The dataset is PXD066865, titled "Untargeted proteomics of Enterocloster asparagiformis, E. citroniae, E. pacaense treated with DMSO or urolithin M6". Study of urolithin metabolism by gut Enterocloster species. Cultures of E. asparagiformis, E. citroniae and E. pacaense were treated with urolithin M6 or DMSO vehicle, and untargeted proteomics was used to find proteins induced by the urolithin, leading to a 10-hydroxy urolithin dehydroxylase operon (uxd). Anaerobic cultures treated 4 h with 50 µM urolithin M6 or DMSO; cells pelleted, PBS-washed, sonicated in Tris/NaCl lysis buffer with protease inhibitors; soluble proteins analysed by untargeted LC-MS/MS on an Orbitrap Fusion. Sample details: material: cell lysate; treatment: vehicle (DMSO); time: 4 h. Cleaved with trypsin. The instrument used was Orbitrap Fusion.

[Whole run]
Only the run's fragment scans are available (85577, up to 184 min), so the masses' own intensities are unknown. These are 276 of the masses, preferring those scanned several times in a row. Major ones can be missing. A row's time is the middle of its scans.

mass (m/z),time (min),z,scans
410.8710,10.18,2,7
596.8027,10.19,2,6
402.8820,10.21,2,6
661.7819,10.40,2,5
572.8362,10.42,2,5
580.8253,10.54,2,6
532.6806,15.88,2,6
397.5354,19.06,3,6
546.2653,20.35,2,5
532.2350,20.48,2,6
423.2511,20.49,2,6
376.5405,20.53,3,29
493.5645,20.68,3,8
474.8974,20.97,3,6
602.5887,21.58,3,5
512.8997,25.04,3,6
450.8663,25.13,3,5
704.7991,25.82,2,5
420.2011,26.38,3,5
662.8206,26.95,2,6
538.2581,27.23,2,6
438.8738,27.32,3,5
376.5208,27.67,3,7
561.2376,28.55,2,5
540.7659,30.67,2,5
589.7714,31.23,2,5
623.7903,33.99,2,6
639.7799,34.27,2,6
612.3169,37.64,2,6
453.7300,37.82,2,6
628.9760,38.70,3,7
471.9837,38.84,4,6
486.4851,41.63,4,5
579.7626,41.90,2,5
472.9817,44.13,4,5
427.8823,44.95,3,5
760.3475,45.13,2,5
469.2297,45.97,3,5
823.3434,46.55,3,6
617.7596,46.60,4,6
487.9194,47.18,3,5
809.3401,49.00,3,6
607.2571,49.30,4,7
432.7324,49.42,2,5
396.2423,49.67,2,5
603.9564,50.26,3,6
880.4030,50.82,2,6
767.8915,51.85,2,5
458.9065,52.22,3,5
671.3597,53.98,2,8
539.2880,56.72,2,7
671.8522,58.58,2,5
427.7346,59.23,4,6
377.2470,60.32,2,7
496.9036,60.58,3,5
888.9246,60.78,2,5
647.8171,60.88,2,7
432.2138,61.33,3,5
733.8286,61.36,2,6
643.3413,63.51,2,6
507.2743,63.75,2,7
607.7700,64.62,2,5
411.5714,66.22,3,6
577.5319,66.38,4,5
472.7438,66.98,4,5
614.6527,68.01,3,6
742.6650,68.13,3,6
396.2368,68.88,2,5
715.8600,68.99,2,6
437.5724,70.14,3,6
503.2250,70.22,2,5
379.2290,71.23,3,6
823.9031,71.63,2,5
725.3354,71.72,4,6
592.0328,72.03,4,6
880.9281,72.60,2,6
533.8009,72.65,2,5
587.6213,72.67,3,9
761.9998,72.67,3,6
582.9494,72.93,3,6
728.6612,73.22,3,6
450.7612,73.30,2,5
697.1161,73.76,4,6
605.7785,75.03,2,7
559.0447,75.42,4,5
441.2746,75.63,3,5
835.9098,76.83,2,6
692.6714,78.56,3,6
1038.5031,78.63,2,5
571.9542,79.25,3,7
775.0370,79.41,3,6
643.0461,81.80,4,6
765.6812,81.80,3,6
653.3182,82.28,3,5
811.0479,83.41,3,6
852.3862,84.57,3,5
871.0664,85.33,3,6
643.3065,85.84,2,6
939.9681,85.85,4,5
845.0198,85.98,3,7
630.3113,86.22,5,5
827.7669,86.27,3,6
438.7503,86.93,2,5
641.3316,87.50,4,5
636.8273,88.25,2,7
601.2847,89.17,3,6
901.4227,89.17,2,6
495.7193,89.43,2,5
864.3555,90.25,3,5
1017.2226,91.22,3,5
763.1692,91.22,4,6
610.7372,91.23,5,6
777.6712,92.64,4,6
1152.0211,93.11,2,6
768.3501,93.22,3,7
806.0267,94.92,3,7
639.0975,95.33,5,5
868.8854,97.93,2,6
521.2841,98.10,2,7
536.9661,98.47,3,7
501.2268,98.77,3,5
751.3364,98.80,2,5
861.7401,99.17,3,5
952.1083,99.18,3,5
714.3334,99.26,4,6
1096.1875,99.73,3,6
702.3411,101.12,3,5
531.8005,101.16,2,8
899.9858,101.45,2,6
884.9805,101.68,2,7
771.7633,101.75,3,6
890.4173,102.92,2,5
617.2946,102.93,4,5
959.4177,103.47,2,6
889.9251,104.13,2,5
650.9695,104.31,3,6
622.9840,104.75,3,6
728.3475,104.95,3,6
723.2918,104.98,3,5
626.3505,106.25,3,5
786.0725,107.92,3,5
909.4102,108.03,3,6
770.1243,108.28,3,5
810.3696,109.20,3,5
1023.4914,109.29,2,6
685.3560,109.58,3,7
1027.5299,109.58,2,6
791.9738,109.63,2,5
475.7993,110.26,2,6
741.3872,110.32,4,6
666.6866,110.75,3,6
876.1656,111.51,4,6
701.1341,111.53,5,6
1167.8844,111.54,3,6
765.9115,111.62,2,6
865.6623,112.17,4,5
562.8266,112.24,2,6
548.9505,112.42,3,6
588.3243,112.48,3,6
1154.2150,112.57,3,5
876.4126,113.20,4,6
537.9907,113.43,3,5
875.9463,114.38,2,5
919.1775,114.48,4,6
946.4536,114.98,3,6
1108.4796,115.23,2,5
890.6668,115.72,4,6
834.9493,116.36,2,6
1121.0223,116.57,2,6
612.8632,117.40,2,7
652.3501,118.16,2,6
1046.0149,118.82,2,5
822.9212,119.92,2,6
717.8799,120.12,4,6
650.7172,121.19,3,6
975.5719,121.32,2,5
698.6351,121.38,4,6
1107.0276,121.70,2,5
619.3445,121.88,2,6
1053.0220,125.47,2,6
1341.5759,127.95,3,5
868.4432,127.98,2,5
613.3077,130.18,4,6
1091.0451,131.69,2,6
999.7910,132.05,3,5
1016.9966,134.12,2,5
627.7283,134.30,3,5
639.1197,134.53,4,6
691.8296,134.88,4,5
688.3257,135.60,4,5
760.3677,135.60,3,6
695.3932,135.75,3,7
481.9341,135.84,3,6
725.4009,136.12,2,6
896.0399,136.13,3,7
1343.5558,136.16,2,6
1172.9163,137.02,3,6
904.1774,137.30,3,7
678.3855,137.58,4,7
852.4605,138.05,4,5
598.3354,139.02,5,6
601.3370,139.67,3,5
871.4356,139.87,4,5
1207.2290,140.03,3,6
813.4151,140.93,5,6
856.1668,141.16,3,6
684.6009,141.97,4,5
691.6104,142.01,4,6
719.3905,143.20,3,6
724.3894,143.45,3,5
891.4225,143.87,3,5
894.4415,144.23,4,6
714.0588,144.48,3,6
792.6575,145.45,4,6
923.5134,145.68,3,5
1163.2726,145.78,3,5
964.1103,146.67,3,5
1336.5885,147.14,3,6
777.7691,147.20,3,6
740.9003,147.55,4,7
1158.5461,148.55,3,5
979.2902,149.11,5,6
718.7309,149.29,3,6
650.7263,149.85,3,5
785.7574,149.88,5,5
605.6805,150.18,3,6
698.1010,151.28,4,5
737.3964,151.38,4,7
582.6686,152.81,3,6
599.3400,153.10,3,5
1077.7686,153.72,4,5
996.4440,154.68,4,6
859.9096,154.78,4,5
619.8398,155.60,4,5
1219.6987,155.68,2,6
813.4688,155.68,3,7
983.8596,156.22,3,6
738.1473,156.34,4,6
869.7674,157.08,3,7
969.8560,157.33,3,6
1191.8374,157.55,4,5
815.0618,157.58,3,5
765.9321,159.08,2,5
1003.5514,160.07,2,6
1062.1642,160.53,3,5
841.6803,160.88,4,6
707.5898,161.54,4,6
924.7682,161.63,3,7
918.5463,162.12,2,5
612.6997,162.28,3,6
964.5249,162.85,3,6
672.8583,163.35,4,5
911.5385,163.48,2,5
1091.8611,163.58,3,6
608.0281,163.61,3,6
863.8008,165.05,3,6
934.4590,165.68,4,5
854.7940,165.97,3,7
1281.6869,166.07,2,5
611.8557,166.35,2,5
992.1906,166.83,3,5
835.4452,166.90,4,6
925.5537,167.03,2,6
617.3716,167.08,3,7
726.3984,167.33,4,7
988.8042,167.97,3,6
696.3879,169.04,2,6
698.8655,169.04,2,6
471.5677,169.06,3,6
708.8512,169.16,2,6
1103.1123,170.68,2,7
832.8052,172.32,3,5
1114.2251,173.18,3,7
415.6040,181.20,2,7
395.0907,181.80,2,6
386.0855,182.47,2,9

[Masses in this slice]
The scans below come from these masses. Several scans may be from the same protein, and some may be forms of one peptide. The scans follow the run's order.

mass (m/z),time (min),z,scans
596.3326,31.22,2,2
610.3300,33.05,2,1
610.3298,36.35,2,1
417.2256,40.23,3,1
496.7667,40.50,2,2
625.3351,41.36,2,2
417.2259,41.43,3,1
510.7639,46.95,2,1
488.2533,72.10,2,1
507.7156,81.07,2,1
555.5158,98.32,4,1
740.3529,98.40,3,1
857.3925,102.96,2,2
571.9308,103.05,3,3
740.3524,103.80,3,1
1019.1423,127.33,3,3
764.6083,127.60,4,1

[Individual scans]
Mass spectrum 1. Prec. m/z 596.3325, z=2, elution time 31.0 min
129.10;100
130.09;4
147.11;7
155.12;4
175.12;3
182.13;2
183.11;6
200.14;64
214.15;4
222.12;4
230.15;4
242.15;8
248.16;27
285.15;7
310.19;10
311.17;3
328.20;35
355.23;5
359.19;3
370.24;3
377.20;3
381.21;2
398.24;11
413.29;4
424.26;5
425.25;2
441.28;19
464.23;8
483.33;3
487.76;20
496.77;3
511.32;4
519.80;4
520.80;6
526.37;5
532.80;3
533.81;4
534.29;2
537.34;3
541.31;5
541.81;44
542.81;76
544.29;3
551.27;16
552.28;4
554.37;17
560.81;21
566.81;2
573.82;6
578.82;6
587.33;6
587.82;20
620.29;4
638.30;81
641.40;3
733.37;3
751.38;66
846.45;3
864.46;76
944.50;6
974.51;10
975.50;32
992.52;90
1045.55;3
Annotated peaks: [(147.11, "y1 +K"), (248.16, "y2 +T"), (377.20, "y3 +E"), (464.23, "y4 +S"), (551.27, "y5 +S"), (638.30, "y6 +S"), (751.38, "y7 +I"), (864.46, "y8 +L"), (992.52, "y9 +Q"), (496.77, "y9++"), (560.81, "y10++ +K"), (200.14, "b2 +AK"), (328.20, "b3 +Q"), (441.28, "b4 +L"), (554.37, "b5 +I"), (641.40, "b6 +S"), (944.50, "b9 +SSE"), (1045.55, "b10 +T"), (129.10, "y1-H2O"), (130.09, "y1-NH3"), (230.15, "y2-H2O"), (359.19, "y3-H2O"), (620.29, "y6-H2O"), (733.37, "y7-H2O"), (846.45, "y8-H2O"), (974.51, "y9-H2O"), (975.50, "y9-NH3"), (487.76, "y9-H2O++"), (182.13, "b2-H2O"), (183.11, "b2-NH3"), (310.19, "b3-H2O"), (311.17, "b3-NH3"), (424.26, "b4-NH3"), (537.34, "b5-NH3"), (413.29, "a4"), (526.37, "a5"), (587.33, "prec-H2O++"), (587.82, "prec-NH3++"), (214.15, "int. QL-CO"), (242.15, "int. QL"), (355.23, "int. QLI"), (370.24, "int. KQL"), (483.33, "int. KQLI")]
Match: AKQLISSSETK - confident, 99%
Protein: Phosphotransferase (ABID13_002155, A0A3E2V3K6, Enterocloster citroniae)

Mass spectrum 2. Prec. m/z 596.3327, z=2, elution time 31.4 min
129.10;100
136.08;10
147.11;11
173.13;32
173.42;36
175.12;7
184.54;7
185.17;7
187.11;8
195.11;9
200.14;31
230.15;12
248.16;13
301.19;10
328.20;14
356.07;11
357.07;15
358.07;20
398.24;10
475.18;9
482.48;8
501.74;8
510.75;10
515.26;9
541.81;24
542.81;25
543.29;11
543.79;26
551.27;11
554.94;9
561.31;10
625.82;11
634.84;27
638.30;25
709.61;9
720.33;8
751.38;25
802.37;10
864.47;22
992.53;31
Same precursor as scan 1 and at about the same time. The peaks in common include scan 1's b3, y1, y2, y5, y6, y7, y8 and y9.
Annotated peaks: [(147.11, "y1 +K"), (248.16, "y2 +T"), (551.27, "y5 +SSE"), (638.30, "y6 +S"), (751.38, "y7 +I"), (864.47, "y8 +L"), (992.53, "y9 +Q"), (200.14, "b2 +AK"), (328.20, "b3 +Q"), (129.10, "y1-H2O"), (230.15, "y2-H2O")]
Match: AKQLISSSETK - confident, 99%
Protein: Phosphotransferase (ABID13_002155, A0A3E2V3K6, Enterocloster citroniae)

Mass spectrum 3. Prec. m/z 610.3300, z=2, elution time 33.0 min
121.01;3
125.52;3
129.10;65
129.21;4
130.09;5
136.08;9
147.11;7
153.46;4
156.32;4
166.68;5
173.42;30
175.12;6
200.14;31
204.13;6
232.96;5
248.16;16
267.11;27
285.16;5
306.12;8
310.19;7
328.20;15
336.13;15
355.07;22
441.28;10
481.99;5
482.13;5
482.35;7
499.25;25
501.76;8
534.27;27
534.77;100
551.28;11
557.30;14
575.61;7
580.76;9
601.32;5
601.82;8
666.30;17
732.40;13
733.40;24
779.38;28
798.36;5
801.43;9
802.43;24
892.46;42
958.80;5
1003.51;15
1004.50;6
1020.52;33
Annotated peaks: [(147.11, "y1 +K"), (248.16, "y2 +T"), (666.30, "y6"), (779.38, "y7 +I"), (892.46, "y8 +L"), (1020.52, "y9 +Q"), (200.14, "b2 +AK"), (328.20, "b3 +Q"), (441.28, "b4 +L"), (129.10, "y1-H2O"), (130.09, "y1-NH3"), (501.76, "y9-H2O++"), (310.19, "b3-H2O"), (601.32, "prec-H2O++"), (601.82, "prec-NH3++")]
Match: AKQLISSS[Formyl]ETK - doubtful, 30% or AKQLIS[Formyl]SSETK - doubtful, 30% or AKQLISS[Formyl]SETK - doubtful, 30%
These differ only in where the modification sits.
Protein: Phosphotransferase (ABID13_002155, A0A3E2V3K6, Enterocloster citroniae)

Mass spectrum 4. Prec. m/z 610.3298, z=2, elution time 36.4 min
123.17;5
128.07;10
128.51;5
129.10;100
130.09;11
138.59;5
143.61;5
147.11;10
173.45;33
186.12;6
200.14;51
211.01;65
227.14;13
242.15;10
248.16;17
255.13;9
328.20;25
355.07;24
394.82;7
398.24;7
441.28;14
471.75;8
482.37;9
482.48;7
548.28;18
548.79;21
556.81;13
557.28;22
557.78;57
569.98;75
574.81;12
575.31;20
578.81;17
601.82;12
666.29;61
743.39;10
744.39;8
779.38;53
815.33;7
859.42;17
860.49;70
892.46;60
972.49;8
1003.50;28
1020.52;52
Annotated peaks: [(147.11, "y1 +K"), (248.16, "y2 +T"), (666.29, "y6"), (779.38, "y7 +I"), (892.46, "y8 +L"), (1020.52, "y9 +Q"), (574.81, "y10++ +K"), (200.14, "b2 +AK"), (328.20, "b3 +Q"), (441.28, "b4 +L"), (972.49, "b9"), (129.10, "y1-H2O"), (130.09, "y1-NH3"), (1003.50, "y9-NH3"), (601.82, "prec-NH3++")]
Match: AKQLISSS[Formyl]ETK - doubtful, 30% or AKQLIS[Formyl]SSETK - doubtful, 30% or AKQLISS[Formyl]SETK - doubtful, 30%
These differ only in where the modification sits.
Protein: Phosphotransferase (ABID13_002155, A0A3E2V3K6, Enterocloster citroniae)

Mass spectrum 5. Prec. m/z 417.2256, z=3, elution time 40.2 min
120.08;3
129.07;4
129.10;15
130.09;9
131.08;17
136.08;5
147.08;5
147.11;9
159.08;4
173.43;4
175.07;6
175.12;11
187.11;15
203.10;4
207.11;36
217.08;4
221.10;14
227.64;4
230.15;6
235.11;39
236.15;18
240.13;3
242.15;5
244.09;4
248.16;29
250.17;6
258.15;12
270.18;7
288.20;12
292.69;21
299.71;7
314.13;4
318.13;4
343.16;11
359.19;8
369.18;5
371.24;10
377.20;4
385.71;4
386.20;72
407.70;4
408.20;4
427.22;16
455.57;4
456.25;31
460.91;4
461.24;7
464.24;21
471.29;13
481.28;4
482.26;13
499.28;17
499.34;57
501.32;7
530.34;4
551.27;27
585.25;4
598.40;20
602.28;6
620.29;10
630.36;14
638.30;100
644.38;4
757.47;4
Compared with scan 2, the neutral mass is about 58.00 Da heavier. Recurring here: that scan's y1, y2, y5 and y6. Shifted by that mass: that scan's b2 to 258.15, b3 to 386.20.
Annotated peaks: [(147.11, "y1 +K"), (248.16, "y2 +T"), (377.20, "y3 +E"), (464.24, "y4 +S"), (551.27, "y5 +S"), (638.30, "y6 +S"), (258.15, "b2 +AK[Carboxymethyl]"), (386.20, "b3 +Q"), (129.10, "y1-H2O"), (130.09, "y1-NH3"), (359.19, "y3-H2O"), (620.29, "y6-H2O"), (240.13, "b2-H2O"), (369.18, "b3-NH3"), (481.28, "b4-H2O"), (482.26, "b4-NH3"), (230.15, "a2"), (318.13, "int. SET")]
Match: AK[Carboxymethyl]QLISSSETK - leaning, 75%
Protein: Phosphotransferase (ABID13_002155, A0A3E2V3K6, Enterocloster citroniae), if the peptide is right

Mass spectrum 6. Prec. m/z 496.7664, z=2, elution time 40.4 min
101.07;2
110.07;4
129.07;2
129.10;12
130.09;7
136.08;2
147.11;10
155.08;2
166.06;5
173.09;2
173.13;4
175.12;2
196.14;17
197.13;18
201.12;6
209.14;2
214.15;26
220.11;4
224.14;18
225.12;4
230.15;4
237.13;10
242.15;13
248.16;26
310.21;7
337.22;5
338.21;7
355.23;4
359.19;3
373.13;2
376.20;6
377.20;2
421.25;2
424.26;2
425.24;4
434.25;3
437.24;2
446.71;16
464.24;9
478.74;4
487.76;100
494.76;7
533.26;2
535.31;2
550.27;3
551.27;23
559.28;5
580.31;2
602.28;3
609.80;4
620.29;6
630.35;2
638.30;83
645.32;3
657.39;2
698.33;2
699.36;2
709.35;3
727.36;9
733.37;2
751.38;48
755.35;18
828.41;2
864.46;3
Against scan 1, this peptide measures about 199.13 Da lighter. Recurring here: that scan's y1, y2, y3, y4, y5, y6, y7 and y8. Shifted by that mass: scan 1's b4 to 242.15 (b2 here), b5 to 355.23 (b3 here).
Annotated peaks: [(147.11, "y1 +K"), (248.16, "y2 +T"), (377.20, "y3 +E"), (464.24, "y4 +S"), (551.27, "y5 +S"), (638.30, "y6 +S"), (751.38, "y7 +I"), (376.20, "y7++"), (864.46, "y8 +L"), (242.15, "b2 +QL"), (355.23, "b3 +I"), (129.10, "y1-H2O"), (130.09, "y1-NH3"), (230.15, "y2-H2O"), (359.19, "y3-H2O"), (533.26, "y5-H2O"), (620.29, "y6-H2O"), (733.37, "y7-H2O"), (224.14, "b2-H2O"), (225.12, "b2-NH3"), (337.22, "b3-H2O"), (338.21, "b3-NH3"), (424.26, "b4-H2O"), (425.24, "b4-NH3"), (727.36, "b7-H2O"), (828.41, "b8-H2O"), (101.07, "a1"), (214.15, "a2"), (487.76, "prec-H2O++"), (173.13, "int. IS-CO"), (201.12, "int. IS")]
Match: QLISSSETK - confident, 99%
Protein: Phosphotransferase (ABID13_002155, A0A3E2V3K6, Enterocloster citroniae)

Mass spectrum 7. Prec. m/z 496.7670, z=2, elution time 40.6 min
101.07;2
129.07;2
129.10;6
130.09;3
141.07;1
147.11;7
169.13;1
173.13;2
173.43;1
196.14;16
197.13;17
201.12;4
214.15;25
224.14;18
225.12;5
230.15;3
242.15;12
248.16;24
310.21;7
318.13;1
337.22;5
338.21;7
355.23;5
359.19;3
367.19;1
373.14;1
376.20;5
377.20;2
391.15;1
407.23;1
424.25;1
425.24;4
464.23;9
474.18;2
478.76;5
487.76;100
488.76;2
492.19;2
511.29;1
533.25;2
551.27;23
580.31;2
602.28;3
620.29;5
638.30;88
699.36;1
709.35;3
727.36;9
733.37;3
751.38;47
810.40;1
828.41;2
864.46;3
Same precursor as scan 6 and at about the same time. The peaks in common include that scan's y2, y3, y4, y5, y6, y7, y7++ and y8.
Annotated peaks: [(147.11, "y1 +K"), (248.16, "y2 +T"), (377.20, "y3 +E"), (464.23, "y4 +S"), (551.27, "y5 +S"), (638.30, "y6 +S"), (751.38, "y7 +I"), (376.20, "y7++"), (864.46, "y8 +L"), (242.15, "b2 +QL"), (355.23, "b3 +I"), (129.10, "y1-H2O"), (130.09, "y1-NH3"), (230.15, "y2-H2O"), (359.19, "y3-H2O"), (533.25, "y5-H2O"), (620.29, "y6-H2O"), (733.37, "y7-H2O"), (367.19, "y7-H2O++"), (224.14, "b2-H2O"), (225.12, "b2-NH3"), (337.22, "b3-H2O"), (338.21, "b3-NH3"), (424.25, "b4-H2O"), (425.24, "b4-NH3"), (511.29, "b5-H2O"), (727.36, "b7-H2O"), (828.41, "b8-H2O"), (101.07, "a1"), (214.15, "a2"), (487.76, "prec-H2O++"), (173.13, "int. IS-CO"), (201.12, "int. IS"), (318.13, "int. SET"), (391.15, "int. SSSE")]
Match: QLISSSETK - confident, 99%
Protein: Phosphotransferase (ABID13_002155, A0A3E2V3K6, Enterocloster citroniae)

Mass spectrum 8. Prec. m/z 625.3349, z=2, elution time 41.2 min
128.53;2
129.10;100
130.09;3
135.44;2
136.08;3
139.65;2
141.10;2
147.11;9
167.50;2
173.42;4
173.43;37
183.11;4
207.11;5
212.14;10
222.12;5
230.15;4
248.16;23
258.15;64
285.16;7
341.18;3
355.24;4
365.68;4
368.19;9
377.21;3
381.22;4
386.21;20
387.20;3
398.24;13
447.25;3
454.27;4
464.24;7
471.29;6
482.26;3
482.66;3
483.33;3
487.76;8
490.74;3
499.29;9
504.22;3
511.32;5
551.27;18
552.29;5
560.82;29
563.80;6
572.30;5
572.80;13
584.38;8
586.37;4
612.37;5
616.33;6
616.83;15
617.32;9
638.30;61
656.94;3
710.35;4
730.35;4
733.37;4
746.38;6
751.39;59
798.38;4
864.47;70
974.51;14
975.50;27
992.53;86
Compared with scan 2, the neutral mass is about 58.00 Da heavier. Shared peaks include that scan's y1, y2, y5, y6, y7, y8 and y9. Moved by the same mass: scan 2's b2 to 258.15, b3 to 386.21.
Annotated peaks: [(147.11, "y1 +K"), (248.16, "y2 +T"), (377.21, "y3 +E"), (464.24, "y4 +S"), (551.27, "y5 +S"), (638.30, "y6 +S"), (751.39, "y7 +I"), (864.47, "y8 +L"), (992.53, "y9 +Q"), (258.15, "b2 +AK[Carboxymethyl]"), (386.21, "b3 +Q"), (499.29, "b4 +L"), (612.37, "b5 +I"), (552.29, "b10++"), (129.10, "y1-H2O"), (130.09, "y1-NH3"), (733.37, "y7-H2O"), (974.51, "y9-H2O"), (975.50, "y9-NH3"), (487.76, "y9-H2O++"), (368.19, "b3-H2O"), (482.26, "b4-NH3"), (230.15, "a2"), (471.29, "a4"), (584.38, "a5"), (616.33, "prec-H2O++"), (616.83, "prec-NH3++"), (355.24, "int. QLI")]
Match: AK[Carboxymethyl]QLISSSETK - tentative, 50%
Protein: Phosphotransferase (ABID13_002155, A0A3E2V3K6, Enterocloster citroniae), if the peptide is right

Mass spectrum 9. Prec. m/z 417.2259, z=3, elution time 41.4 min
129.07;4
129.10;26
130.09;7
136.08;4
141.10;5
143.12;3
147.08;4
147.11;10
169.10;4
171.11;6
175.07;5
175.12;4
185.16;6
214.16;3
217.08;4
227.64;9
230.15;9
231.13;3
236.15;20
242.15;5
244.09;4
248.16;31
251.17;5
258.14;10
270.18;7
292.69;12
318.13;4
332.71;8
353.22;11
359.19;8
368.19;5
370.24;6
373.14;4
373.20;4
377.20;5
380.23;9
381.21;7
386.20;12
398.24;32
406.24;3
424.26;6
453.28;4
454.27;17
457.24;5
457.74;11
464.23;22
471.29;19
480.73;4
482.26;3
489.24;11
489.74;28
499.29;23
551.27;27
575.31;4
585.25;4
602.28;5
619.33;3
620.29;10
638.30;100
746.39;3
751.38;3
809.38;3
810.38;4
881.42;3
Against scan 2, this peptide measures about 58.01 Da heavier. Shared peaks include scan 2's y1, y2, y5, y6 and y7. Shifted by that mass: that scan's b2 to 258.14, b3 to 386.20.
Annotated peaks: [(147.11, "y1 +K"), (248.16, "y2 +T"), (377.20, "y3 +E"), (464.23, "y4 +S"), (551.27, "y5 +S"), (638.30, "y6 +S"), (751.38, "y7 +I"), (258.14, "b2 +AK[Carboxymethyl]"), (386.20, "b3 +Q"), (499.29, "b4 +L"), (129.10, "y1-H2O"), (130.09, "y1-NH3"), (231.13, "y2-NH3"), (359.19, "y3-H2O"), (620.29, "y6-H2O"), (368.19, "b3-H2O"), (482.26, "b4-NH3"), (230.15, "a2"), (471.29, "a4"), (147.08, "int. SS-CO"), (175.07, "int. SS"), (214.16, "int. QL-CO"), (217.08, "int. SE"), (242.15, "int. QL"), (318.13, "int. SET")]
Match: AK[Carboxymethyl]QLISSSETK - leaning, 75%
Protein: Phosphotransferase (ABID13_002155, A0A3E2V3K6, Enterocloster citroniae), if the peptide is right

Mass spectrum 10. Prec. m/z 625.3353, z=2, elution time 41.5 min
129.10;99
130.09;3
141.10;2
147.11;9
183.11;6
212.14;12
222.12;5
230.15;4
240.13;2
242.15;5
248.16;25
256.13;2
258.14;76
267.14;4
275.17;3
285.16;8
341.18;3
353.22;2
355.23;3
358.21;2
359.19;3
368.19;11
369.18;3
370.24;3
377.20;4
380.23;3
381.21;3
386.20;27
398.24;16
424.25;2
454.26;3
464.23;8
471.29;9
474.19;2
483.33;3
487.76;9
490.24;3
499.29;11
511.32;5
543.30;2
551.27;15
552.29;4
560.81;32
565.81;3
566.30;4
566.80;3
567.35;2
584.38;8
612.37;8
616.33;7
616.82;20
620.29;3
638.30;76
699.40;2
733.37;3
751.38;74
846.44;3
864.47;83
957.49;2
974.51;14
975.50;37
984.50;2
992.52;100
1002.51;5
Relative to scan 2, this peptide measures about 58.01 Da heavier. Recurring here: that scan's y1, y2, y5, y6, y7, y8 and y9. Shifted by that mass: that scan's b2 to 258.14, b3 to 386.20.
Annotated peaks: [(147.11, "y1 +K"), (248.16, "y2 +T"), (377.20, "y3 +E"), (464.23, "y4 +S"), (551.27, "y5 +S"), (638.30, "y6 +S"), (751.38, "y7 +I"), (864.47, "y8 +L"), (992.52, "y9 +Q"), (258.14, "b2 +AK[Carboxymethyl]"), (386.20, "b3 +Q"), (499.29, "b4 +L"), (612.37, "b5 +I"), (699.40, "b6 +S"), (1002.51, "b9 +SSE"), (129.10, "y1-H2O"), (130.09, "y1-NH3"), (359.19, "y3-H2O"), (620.29, "y6-H2O"), (733.37, "y7-H2O"), (974.51, "y9-H2O"), (975.50, "y9-NH3"), (487.76, "y9-H2O++"), (240.13, "b2-H2O"), (368.19, "b3-H2O"), (984.50, "b9-H2O"), (230.15, "a2"), (358.21, "a3"), (471.29, "a4"), (584.38, "a5"), (616.33, "prec-H2O++"), (616.82, "prec-NH3++"), (242.15, "int. QL"), (355.23, "int. QLI")]
Match: AK[Carboxymethyl]QLISSSETK - tentative, 50%
Protein: Phosphotransferase (ABID13_002155, A0A3E2V3K6, Enterocloster citroniae), if the peptide is right

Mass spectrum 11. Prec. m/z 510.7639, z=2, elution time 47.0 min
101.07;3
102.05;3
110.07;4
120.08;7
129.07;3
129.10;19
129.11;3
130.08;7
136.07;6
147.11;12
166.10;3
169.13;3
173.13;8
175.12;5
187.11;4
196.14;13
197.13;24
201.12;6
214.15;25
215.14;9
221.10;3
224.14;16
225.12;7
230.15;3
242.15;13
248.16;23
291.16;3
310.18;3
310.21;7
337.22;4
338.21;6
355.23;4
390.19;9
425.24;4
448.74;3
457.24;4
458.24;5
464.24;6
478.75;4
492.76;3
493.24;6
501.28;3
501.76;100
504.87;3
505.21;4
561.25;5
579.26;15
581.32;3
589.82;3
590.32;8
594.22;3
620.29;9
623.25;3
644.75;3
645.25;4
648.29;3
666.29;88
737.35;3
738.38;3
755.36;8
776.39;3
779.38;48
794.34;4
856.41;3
Against scan 7, this peptide measures about 27.99 Da heavier. The peaks in common include scan 7's b2, b3, y1, y2 and y4. Shifted by that mass, divided by the ion's charge: that scan's y5 to 579.26, y6 to 666.29, y7 to 779.38, y7++ to 390.19.
Annotated peaks: [(147.11, "y1 +K"), (248.16, "y2 +T"), (464.24, "y4 +SE"), (579.26, "y5 +S[Formyl]"), (666.29, "y6 +S"), (779.38, "y7 +I"), (390.19, "y7++"), (242.15, "b2 +QL"), (355.23, "b3 +I"), (129.10, "y1-H2O"), (130.08, "y1-NH3"), (230.15, "y2-H2O"), (561.25, "y5-H2O"), (648.29, "y6-H2O"), (224.14, "b2-H2O"), (225.12, "b2-NH3"), (337.22, "b3-H2O"), (338.21, "b3-NH3"), (425.24, "b4-NH3"), (755.36, "b7-H2O"), (856.41, "b8-H2O"), (101.07, "a1"), (214.15, "a2"), (501.76, "prec-H2O++"), (173.13, "int. IS-CO"), (201.12, "int. IS"), (102.05, "imm E")]
Match: QLISS[Formyl]SETK - fairly confident, 85%
Protein: Phosphotransferase (ABID13_002155, A0A3E2V3K6, Enterocloster citroniae)

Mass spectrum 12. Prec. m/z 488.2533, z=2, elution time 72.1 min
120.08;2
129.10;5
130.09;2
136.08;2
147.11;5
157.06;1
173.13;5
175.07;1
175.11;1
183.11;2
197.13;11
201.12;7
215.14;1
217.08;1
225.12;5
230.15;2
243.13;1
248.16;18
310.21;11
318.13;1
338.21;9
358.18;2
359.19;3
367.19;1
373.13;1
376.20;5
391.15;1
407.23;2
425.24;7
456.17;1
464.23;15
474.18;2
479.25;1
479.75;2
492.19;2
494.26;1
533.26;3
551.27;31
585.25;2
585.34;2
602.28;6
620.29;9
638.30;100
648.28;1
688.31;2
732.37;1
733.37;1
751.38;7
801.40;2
Compared with scan 6, this peptide measures about 17.03 Da lighter. Recurring here: that scan's y1, y2, y4, y5, y6, y7 and y7++. Moved by the same mass: that scan's b2 to 225.12, b3 to 338.21.
Annotated peaks: [(147.11, "y1 +K"), (248.16, "y2 +T"), (464.23, "y4 +SE"), (551.27, "y5 +S"), (638.30, "y6 +S"), (751.38, "y7 +I"), (376.20, "y7++"), (225.12, "b2 +[Gln->pyro-Glu]-QL"), (338.21, "b3 +I"), (425.24, "b4 +S"), (129.10, "y1-H2O"), (130.09, "y1-NH3"), (230.15, "y2-H2O"), (359.19, "y3-H2O"), (533.26, "y5-H2O"), (620.29, "y6-H2O"), (733.37, "y7-H2O"), (367.19, "y7-H2O++"), (407.23, "b4-H2O"), (494.26, "b5-H2O"), (197.13, "a2"), (310.21, "a3"), (479.25, "prec-H2O++"), (157.06, "int. SS-H2O"), (173.13, "int. IS-CO"), (175.07, "int. SS"), (183.11, "int. IS-H2O"), (201.12, "int. IS"), (217.08, "int. SE"), (318.13, "int. SET"), (391.15, "int. SSSE"), (479.75, "prec-H2O++ M+1")]
Match: [Gln->pyro-Glu]-QLISSSETK - confident, 99%
Protein: Phosphotransferase (ABID13_002155, A0A3E2V3K6, Enterocloster citroniae)

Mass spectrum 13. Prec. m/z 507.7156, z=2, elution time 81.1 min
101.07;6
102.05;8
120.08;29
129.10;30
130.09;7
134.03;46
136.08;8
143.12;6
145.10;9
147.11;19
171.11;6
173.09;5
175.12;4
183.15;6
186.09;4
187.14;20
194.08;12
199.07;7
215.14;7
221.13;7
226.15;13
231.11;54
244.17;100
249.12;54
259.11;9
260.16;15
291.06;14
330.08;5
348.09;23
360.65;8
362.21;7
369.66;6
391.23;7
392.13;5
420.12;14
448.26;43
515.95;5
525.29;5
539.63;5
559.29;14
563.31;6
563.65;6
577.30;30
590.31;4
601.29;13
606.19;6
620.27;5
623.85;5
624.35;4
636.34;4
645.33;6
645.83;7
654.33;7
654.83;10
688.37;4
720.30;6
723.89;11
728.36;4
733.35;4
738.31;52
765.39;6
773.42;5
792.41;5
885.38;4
Annotated peaks: [(147.11, "y1 +K"), (244.17, "y2 +P"), (391.23, "y3 +F"), (448.26, "y4 +G"), (577.30, "y5 +E"), (738.31, "y6 +C[+58.0055]"), (369.66, "y6++"), (885.38, "y7 +F"), (129.10, "y1-H2O"), (130.09, "y1-NH3"), (226.15, "y2-H2O"), (559.29, "y5-H2O"), (720.30, "y6-H2O"), (360.65, "y6-H2O++"), (259.11, "b2-H2O"), (420.12, "b3-H2O"), (606.19, "b5-H2O"), (102.05, "a1"), (249.12, "a2"), (291.06, "int. C[+58.0055]E"), (330.08, "int. C[+58.0055]EG-H2O"), (348.09, "int. C[+58.0055]EG"), (120.08, "imm F")]
Match: EFC[+58.0055]EGFPK - fairly confident, 90%
Protein: Phosphotransferase (ABID13_002155, A0A3E2V3K6, Enterocloster citroniae)

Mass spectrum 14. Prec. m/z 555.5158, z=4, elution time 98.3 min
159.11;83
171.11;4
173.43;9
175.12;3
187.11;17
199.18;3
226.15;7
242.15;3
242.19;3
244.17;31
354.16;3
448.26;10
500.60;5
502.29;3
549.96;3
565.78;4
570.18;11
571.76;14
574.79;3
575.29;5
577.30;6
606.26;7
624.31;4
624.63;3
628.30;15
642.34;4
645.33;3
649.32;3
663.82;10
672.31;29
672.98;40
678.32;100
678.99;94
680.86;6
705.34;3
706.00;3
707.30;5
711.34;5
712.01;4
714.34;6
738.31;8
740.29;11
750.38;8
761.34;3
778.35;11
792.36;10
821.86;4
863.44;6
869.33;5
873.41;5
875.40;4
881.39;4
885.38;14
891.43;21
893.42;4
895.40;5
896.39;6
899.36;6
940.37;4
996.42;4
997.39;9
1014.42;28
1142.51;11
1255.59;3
Compared with scan 13, this peptide measures about 1204.62 Da heavier. Shared peaks include that scan's y2, y4, y5, y6 and y7.
Annotated peaks: [(244.17, "y2 +PK"), (448.26, "y4 +GF"), (577.30, "y5 +E"), (738.31, "y6 +C[+58.0055]"), (885.38, "y7 +F"), (1014.42, "y8 +E"), (1142.51, "y9 +K"), (571.76, "y9++"), (1255.59, "y10 +I"), (628.30, "y10++"), (663.82, "y11++ +A"), (714.34, "y12++ +T"), (711.34, "y18+++"), (187.11, "b2 +SV"), (678.32, "b6"), (792.36, "b7 +N"), (893.42, "b8 +T"), (226.15, "y2-H2O"), (996.42, "y8-H2O"), (997.39, "y8-NH3"), (705.34, "y12-H2O++"), (875.40, "b8-H2O"), (159.11, "a2"), (242.19, "int. IK")]
Match: SVYRDGNTAIKEFC[+58.0055]EGFPK - fairly confident, 90%
Protein: Phosphotransferase (ABID13_002155, A0A3E2V3K6, Enterocloster citroniae)

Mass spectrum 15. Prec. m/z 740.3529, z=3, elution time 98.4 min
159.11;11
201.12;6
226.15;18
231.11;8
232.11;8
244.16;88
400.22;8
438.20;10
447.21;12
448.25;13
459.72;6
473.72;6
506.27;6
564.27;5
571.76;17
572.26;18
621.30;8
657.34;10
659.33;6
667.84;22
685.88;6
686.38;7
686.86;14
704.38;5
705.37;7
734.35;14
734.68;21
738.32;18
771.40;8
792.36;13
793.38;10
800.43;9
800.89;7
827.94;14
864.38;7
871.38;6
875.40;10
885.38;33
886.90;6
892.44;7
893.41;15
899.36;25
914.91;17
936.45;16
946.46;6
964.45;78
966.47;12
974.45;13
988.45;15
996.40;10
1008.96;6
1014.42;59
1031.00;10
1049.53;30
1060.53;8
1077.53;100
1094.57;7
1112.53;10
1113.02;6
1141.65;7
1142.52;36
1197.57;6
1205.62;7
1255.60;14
The same neutral mass as scan 14, in a different charge state and at about the same time. Shared peaks include scan 14's y2, y4, y6, y7, y8, y9, y9++ and y10.
Annotated peaks: [(244.16, "y2 +PK"), (448.25, "y4 +GF"), (738.32, "y6 +C[+58.0055]E"), (885.38, "y7 +F"), (1014.42, "y8 +E"), (1142.52, "y9 +K"), (571.76, "y9++"), (1255.60, "y10 +I"), (506.27, "b4"), (621.30, "b5 +D"), (792.36, "b7 +GN"), (893.41, "b8 +T"), (447.21, "b8++"), (964.45, "b9 +A"), (1077.53, "b10 +I"), (1205.62, "b11 +K"), (667.84, "b12++ +E"), (914.91, "b16++"), (988.45, "b17++ +F"), (226.15, "y2-H2O"), (875.40, "b8-H2O"), (438.20, "b8-H2O++"), (473.72, "b9-H2O++"), (659.33, "b12-NH3++"), (159.11, "a2"), (936.45, "a9"), (1049.53, "a10"), (734.35, "prec-H2O+++"), (734.68, "prec-NH3+++"), (572.26, "y9++ M+1")]
Match: SVYRDGNTAIKEFC[+58.0055]EGFPK - fairly confident, 90%
Protein: Phosphotransferase (ABID13_002155, A0A3E2V3K6, Enterocloster citroniae)

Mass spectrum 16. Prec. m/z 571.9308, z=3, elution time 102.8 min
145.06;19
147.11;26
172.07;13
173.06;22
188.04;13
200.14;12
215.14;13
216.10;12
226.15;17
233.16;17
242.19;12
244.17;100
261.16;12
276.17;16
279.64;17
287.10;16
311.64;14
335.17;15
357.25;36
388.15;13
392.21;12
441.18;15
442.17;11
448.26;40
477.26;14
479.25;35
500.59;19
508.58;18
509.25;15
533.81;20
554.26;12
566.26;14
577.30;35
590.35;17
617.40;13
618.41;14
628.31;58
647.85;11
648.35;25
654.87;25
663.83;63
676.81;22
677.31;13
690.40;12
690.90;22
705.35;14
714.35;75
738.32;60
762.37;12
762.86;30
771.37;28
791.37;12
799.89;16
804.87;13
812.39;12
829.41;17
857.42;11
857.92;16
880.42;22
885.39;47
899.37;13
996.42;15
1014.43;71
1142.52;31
Against scan 14, this peptide measures about 505.26 Da lighter. Recurring here: that scan's y5, y6, y7, y8, y9, y10++, y11++ and y12++. Shifted by that mass: that scan's b6 to 173.06 (b2 here), b7 to 287.10 (b3 here), b8 to 388.15 (b4 here).
Annotated peaks: [(147.11, "y1 +K"), (244.17, "y2 +P"), (448.26, "y4 +GF"), (577.30, "y5 +E"), (738.32, "y6 +C[+58.0055]"), (885.39, "y7 +F"), (1014.43, "y8 +E"), (1142.52, "y9 +K"), (628.31, "y10++ +I"), (663.83, "y11++ +A"), (714.35, "y12++ +T"), (771.37, "y13++ +N"), (799.89, "y14++ +G"), (173.06, "b2 +DG"), (287.10, "b3 +N"), (388.15, "b4 +T"), (829.41, "b8"), (226.15, "y2-H2O"), (996.42, "y8-H2O"), (705.35, "y12-H2O++"), (762.37, "y13-H2O++"), (762.86, "y13-NH3++"), (791.37, "y14-NH3++"), (441.18, "b5-H2O"), (554.26, "b6-H2O"), (812.39, "b8-NH3"), (145.06, "a2"), (566.26, "prec-NH3+++"), (172.07, "int. GN"), (216.10, "int. NT"), (242.19, "int. IK")]
Match: DGNTAIKEFC[+58.0055]EGFPK - fairly confident, 90%
Protein: Phosphotransferase (ABID13_002155, A0A3E2V3K6, Enterocloster citroniae)

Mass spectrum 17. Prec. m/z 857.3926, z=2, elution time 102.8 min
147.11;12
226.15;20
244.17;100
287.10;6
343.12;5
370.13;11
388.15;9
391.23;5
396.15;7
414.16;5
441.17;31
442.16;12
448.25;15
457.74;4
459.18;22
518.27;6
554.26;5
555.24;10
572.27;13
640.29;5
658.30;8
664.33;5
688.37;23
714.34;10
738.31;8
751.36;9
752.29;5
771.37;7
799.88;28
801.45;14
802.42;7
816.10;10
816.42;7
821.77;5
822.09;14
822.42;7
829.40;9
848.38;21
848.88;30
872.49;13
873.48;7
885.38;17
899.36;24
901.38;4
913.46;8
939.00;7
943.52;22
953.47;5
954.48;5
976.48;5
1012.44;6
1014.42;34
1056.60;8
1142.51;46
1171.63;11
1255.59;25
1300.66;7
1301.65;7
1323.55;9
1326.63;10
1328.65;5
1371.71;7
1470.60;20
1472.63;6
The same neutral mass as scan 16, at another charge and at about the same time. The peaks in common include that scan's y4, y6, y7, y8, y9, y12++, y13++ and y14++.
Annotated peaks: [(147.11, "y1 +K"), (244.17, "y2 +P"), (391.23, "y3 +F"), (448.25, "y4 +G"), (738.31, "y6 +C[+58.0055]E"), (885.38, "y7 +F"), (1014.42, "y8 +E"), (1142.51, "y9 +K"), (1255.59, "y10 +I"), (1326.63, "y11 +A"), (714.34, "y12++ +T"), (771.37, "y13++ +N"), (799.88, "y14++ +G"), (287.10, "b3 +DGN"), (388.15, "b4 +T"), (459.18, "b5 +A"), (572.27, "b6 +I"), (829.40, "b8 +KE"), (976.48, "b9 +F"), (1323.55, "b12 +C[+58.0055]EG"), (1470.60, "b13 +F"), (226.15, "y2-H2O"), (370.13, "b4-H2O"), (441.17, "b5-H2O"), (442.16, "b5-NH3"), (554.26, "b6-H2O"), (555.24, "b6-NH3"), (848.38, "prec-H2O++"), (848.88, "prec-NH3++")]
Match: DGNTAIKEFC[+58.0055]EGFPK - fairly confident, 90%
Protein: Phosphotransferase (ABID13_002155, A0A3E2V3K6, Enterocloster citroniae)
Likely co-fragmented peptide: IGATAEDIAAIGITNQR/2 at m/z 857.46, with y4 518.27, b7 658.30, y6 688.37, y7 801.45, y8 872.49, b10 913.46, y9 943.52, y13 1371.71

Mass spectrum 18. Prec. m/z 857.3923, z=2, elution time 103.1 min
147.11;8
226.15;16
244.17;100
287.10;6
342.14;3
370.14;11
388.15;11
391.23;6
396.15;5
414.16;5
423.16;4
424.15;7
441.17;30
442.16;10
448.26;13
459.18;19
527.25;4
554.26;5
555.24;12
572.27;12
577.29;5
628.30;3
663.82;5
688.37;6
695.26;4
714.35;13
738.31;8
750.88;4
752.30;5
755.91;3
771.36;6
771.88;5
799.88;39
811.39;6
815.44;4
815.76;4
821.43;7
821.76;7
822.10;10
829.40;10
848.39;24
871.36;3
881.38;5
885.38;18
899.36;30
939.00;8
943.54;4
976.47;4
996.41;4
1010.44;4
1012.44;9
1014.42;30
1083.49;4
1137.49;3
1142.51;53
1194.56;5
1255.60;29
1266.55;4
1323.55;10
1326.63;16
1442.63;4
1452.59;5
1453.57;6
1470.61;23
The same neutral mass as scan 16, in a different charge state and at about the same time. The peaks in common include scan 16's y7, y8, y9, y10++, y11++, y12++, y13++ and y14++.
Annotated peaks: [(147.11, "y1 +K"), (244.17, "y2 +P"), (391.23, "y3 +F"), (448.26, "y4 +G"), (577.29, "y5 +E"), (738.31, "y6 +C[+58.0055]"), (885.38, "y7 +F"), (1014.42, "y8 +E"), (1142.51, "y9 +K"), (1255.60, "y10 +I"), (628.30, "y10++"), (1326.63, "y11 +A"), (663.82, "y11++"), (714.35, "y12++ +T"), (771.36, "y13++ +N"), (799.88, "y14++ +G"), (287.10, "b3 +DGN"), (388.15, "b4 +T"), (459.18, "b5 +A"), (572.27, "b6 +I"), (829.40, "b8 +KE"), (976.47, "b9 +F"), (1137.49, "b10 +C[+58.0055]"), (1266.55, "b11 +E"), (1323.55, "b12 +G"), (1470.61, "b13 +F"), (226.15, "y2-H2O"), (996.41, "y8-H2O"), (370.14, "b4-H2O"), (441.17, "b5-H2O"), (442.16, "b5-NH3"), (554.26, "b6-H2O"), (555.24, "b6-NH3"), (811.39, "b8-H2O"), (1452.59, "b13-H2O"), (1442.63, "a13"), (848.39, "prec-H2O++")]
Match: DGNTAIKEFC[+58.0055]EGFPK - fairly confident, 90%
Protein: Phosphotransferase (ABID13_002155, A0A3E2V3K6, Enterocloster citroniae)

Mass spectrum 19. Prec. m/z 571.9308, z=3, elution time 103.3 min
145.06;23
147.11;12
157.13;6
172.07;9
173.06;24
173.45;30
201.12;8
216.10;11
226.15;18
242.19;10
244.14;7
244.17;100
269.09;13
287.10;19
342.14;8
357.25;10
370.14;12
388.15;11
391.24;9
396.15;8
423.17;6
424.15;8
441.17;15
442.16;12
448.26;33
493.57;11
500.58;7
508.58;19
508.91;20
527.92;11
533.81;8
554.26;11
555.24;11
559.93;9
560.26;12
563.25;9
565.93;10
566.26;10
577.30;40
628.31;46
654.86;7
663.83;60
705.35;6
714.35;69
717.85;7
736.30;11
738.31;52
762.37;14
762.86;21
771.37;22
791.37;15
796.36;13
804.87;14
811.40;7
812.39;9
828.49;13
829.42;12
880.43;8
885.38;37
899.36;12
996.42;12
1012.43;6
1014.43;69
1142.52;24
Same precursor as scan 16 and at about the same time. Shared peaks include that scan's y6, y7, y8, y9, y10++, y11++, y12++ and y13++.
Annotated peaks: [(147.11, "y1 +K"), (244.17, "y2 +P"), (391.24, "y3 +F"), (448.26, "y4 +G"), (577.30, "y5 +E"), (738.31, "y6 +C[+58.0055]"), (885.38, "y7 +F"), (1014.43, "y8 +E"), (1142.52, "y9 +K"), (628.31, "y10++ +I"), (663.83, "y11++ +A"), (714.35, "y12++ +T"), (771.37, "y13++ +N"), (173.06, "b2 +DG"), (287.10, "b3 +N"), (388.15, "b4 +T"), (829.42, "b8"), (226.15, "y2-H2O"), (996.42, "y8-H2O"), (563.25, "y9-NH3++"), (705.35, "y12-H2O++"), (762.37, "y13-H2O++"), (762.86, "y13-NH3++"), (791.37, "y14-NH3++"), (269.09, "b3-H2O"), (370.14, "b4-H2O"), (441.17, "b5-H2O"), (442.16, "b5-NH3"), (554.26, "b6-H2O"), (555.24, "b6-NH3"), (811.40, "b8-H2O"), (812.39, "b8-NH3"), (145.06, "a2"), (565.93, "prec-H2O+++"), (566.26, "prec-NH3+++"), (172.07, "int. GN"), (216.10, "int. NT"), (242.19, "int. IK")]
Match: DGNTAIKEFC[+58.0055]EGFPK - fairly confident, 90%
Protein: Phosphotransferase (ABID13_002155, A0A3E2V3K6, Enterocloster citroniae)

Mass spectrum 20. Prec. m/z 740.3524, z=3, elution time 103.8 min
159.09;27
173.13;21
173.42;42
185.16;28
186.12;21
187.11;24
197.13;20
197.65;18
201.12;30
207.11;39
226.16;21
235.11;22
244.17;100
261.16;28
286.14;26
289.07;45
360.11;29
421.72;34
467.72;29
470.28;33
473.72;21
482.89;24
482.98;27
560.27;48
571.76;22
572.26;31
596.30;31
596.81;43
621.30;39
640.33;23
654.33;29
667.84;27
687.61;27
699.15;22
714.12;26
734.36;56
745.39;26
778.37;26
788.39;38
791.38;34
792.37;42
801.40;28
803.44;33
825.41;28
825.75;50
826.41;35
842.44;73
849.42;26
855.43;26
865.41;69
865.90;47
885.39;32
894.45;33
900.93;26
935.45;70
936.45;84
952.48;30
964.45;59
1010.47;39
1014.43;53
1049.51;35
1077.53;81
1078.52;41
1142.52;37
The same neutral mass as scan 14, at another charge, but 5 min later. Shared peaks include scan 14's b2, b7, y2, y7, y8, y9 and y9++.
Annotated peaks: [(244.17, "y2 +PK"), (885.39, "y7"), (1014.43, "y8 +E"), (1142.52, "y9 +K"), (571.76, "y9++"), (935.45, "y16++"), (187.11, "b2 +SV"), (621.30, "b5 +YRD"), (792.37, "b7 +GN"), (964.45, "b9 +TA"), (1077.53, "b10 +I"), (667.84, "b12++ +KE"), (226.16, "y2-H2O"), (560.27, "y5-NH3"), (791.38, "y14-NH3++"), (473.72, "b9-H2O++"), (936.45, "a9"), (734.36, "prec-H2O+++")]
Match: SVYRDGNTAIKEFC[+58.0055]EGFPK - fairly confident, 90%
Protein: Phosphotransferase (ABID13_002155, A0A3E2V3K6, Enterocloster citroniae)

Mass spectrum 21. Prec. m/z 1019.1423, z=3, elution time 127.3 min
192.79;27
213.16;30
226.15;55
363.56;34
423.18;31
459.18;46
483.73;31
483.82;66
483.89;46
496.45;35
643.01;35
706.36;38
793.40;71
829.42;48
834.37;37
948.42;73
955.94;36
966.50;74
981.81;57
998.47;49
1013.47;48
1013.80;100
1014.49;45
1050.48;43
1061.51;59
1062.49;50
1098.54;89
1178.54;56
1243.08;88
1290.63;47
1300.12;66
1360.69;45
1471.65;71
Annotated peaks: [(834.37, "y7"), (948.42, "y8 +N"), (1061.51, "y9 +L"), (793.40, "y14++"), (1178.54, "y20++"), (459.18, "b5"), (829.42, "b8 +IKE"), (1290.63, "y22-NH3++"), (1013.47, "prec-NH3+++"), (1013.80, "prec-NH3+++ M+1")]
Match: DGNTAIKEFC[+58.0055]EGFPKAEVLNEALC[+58.0055]NAR - fairly confident, 90%
Protein: Phosphotransferase (ABID13_002155, A0A3E2V3K6, Enterocloster citroniae)

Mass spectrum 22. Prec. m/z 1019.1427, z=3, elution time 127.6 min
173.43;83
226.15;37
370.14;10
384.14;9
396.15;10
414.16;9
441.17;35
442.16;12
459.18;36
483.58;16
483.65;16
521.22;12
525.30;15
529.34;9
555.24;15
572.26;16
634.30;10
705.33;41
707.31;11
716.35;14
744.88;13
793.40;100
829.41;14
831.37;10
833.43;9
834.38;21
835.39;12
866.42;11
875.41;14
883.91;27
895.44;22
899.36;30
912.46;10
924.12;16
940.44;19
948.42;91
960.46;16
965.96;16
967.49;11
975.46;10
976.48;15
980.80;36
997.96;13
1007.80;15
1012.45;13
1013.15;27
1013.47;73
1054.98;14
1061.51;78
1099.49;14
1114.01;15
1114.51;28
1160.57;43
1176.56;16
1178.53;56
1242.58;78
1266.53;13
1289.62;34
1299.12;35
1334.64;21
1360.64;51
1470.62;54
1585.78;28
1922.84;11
The same precursor as scan 21 and at about the same time. Recurring here: that scan's b5, b8, y7, y8, y9, y14++ and y20++.
Annotated peaks: [(521.22, "y4"), (634.30, "y5 +L"), (705.33, "y6 +A"), (834.38, "y7 +E"), (948.42, "y8 +N"), (1061.51, "y9 +L"), (1160.57, "y10 +V"), (1289.62, "y11 +E"), (1360.64, "y12 +A"), (744.88, "y13++ +K"), (1585.78, "y14 +P"), (793.40, "y14++"), (895.44, "y16++ +GF"), (1114.01, "y19++ +FC[+58.0055]E"), (1178.53, "y20++ +E"), (1242.58, "y21++ +K"), (1299.12, "y22++ +I"), (1334.64, "y23++ +A"), (980.80, "y26+++ +GNT"), (459.18, "b5"), (572.26, "b6 +I"), (829.41, "b8 +KE"), (976.48, "b9 +F"), (1266.53, "b11 +C[+58.0055]E"), (1470.62, "b13 +GF"), (883.91, "b16++ +PKA"), (997.96, "b18++ +EV"), (370.14, "b4-H2O"), (441.17, "b5-H2O"), (442.16, "b5-NH3"), (555.24, "b6-NH3"), (1013.15, "prec-H2O+++"), (1013.47, "prec-NH3+++"), (226.15, "int. PK"), (525.30, "int. PKAEV"), (1114.51, "y19++ M+1")]
Match: DGNTAIKEFC[+58.0055]EGFPKAEVLNEALC[+58.0055]NAR - fairly confident, 90%
Protein: Phosphotransferase (ABID13_002155, A0A3E2V3K6, Enterocloster citroniae)

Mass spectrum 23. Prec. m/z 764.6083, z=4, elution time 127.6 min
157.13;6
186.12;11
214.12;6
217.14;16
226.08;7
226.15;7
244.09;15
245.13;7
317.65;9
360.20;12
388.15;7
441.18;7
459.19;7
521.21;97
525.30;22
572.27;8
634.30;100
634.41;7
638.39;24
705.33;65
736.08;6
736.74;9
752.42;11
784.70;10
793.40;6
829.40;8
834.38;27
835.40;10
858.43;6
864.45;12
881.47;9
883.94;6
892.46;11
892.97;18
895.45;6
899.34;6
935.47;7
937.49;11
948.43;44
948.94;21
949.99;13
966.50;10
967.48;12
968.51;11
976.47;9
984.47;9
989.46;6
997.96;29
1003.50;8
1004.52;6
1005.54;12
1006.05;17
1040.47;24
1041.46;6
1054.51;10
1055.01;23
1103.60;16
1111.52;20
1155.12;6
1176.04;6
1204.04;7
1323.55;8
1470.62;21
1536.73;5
Same neutral mass as scan 21, at another charge and at about the same time. The peaks in common include scan 21's b5, y7, y8 and y14++.
Annotated peaks: [(360.20, "y3 +NAR"), (521.21, "y4 +C[+58.0055]"), (634.30, "y5 +L"), (317.65, "y5++"), (705.33, "y6 +A"), (834.38, "y7 +E"), (948.43, "y8 +N"), (793.40, "y14++"), (895.45, "y16++ +GF"), (1040.47, "y18++ +C[+58.0055]E"), (388.15, "b4"), (459.19, "b5 +A"), (572.27, "b6 +I"), (829.40, "b8 +KE"), (976.47, "b9 +F"), (1323.55, "b12 +C[+58.0055]EG"), (1470.62, "b13 +F"), (997.96, "b18++"), (1054.51, "b19++ +L"), (1111.52, "b20++ +N"), (1176.04, "b21++ +E"), (858.43, "y15-NH3++"), (441.18, "b5-H2O"), (989.46, "b18-NH3++"), (226.08, "int. NE-H2O"), (226.15, "int. PK"), (244.09, "int. NE"), (525.30, "int. PKAEV"), (638.39, "int. PKAEVL"), (1055.01, "b19++ M+1")]
Match: DGNTAIKEFC[+58.0055]EGFPKAEVLNEALC[+58.0055]NAR - fairly confident, 90%
Protein: Phosphotransferase (ABID13_002155, A0A3E2V3K6, Enterocloster citroniae)

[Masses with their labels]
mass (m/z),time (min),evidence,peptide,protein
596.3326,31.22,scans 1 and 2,AKQLISSSETK,Phosphotransferase (A0A3E2V3K6)
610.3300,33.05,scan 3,AKQLISSS[Formyl]ETK (site uncertain),Phosphotransferase (A0A3E2V3K6)
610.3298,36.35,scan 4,AKQLISSS[Formyl]ETK (site uncertain),Phosphotransferase (A0A3E2V3K6)
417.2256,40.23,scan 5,AK[Carboxymethyl]QLISSSETK (uncertain),"Phosphotransferase (A0A3E2V3K6), if the peptide is right"
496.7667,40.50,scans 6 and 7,QLISSSETK,Phosphotransferase (A0A3E2V3K6)
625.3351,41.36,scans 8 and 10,AK[Carboxymethyl]QLISSSETK (uncertain),"Phosphotransferase (A0A3E2V3K6), if the peptide is right"
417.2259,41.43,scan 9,AK[Carboxymethyl]QLISSSETK (uncertain),"Phosphotransferase (A0A3E2V3K6), if the peptide is right"
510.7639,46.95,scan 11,QLISS[Formyl]SETK,Phosphotransferase (A0A3E2V3K6)
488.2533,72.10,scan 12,[Gln->pyro-Glu]-QLISSSETK,Phosphotransferase (A0A3E2V3K6)
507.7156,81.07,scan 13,EFC[+58.0055]EGFPK,Phosphotransferase (A0A3E2V3K6)
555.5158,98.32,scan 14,SVYRDGNTAIKEFC[+58.0055]EGFPK,Phosphotransferase (A0A3E2V3K6)
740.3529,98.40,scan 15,SVYRDGNTAIKEFC[+58.0055]EGFPK,Phosphotransferase (A0A3E2V3K6)
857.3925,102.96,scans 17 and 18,DGNTAIKEFC[+58.0055]EGFPK,Phosphotransferase (A0A3E2V3K6)
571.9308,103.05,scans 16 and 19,DGNTAIKEFC[+58.0055]EGFPK,Phosphotransferase (A0A3E2V3K6)
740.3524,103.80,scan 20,SVYRDGNTAIKEFC[+58.0055]EGFPK,Phosphotransferase (A0A3E2V3K6)
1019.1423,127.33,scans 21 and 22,DGNTAIKEFC[+58.0055]EGFPKAEVLNEALC[+58.0055]NAR,Phosphotransferase (A0A3E2V3K6)
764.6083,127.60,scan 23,DGNTAIKEFC[+58.0055]EGFPKAEVLNEALC[+58.0055]NAR,Phosphotransferase (A0A3E2V3K6)

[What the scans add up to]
- Scans 1, 2, 3, 4, 6, 7, 11, 12, 13, 14, 15, 16, 17, 18, 19, 20, 21, 22 and 23: 6 peptides of Phosphotransferase (ABID13_002155, A0A3E2V3K6, Enterocloster citroniae). These scans cover residues 2-43 of its 249 residues. Scans 5, 8, 9 and 10 may belong here too.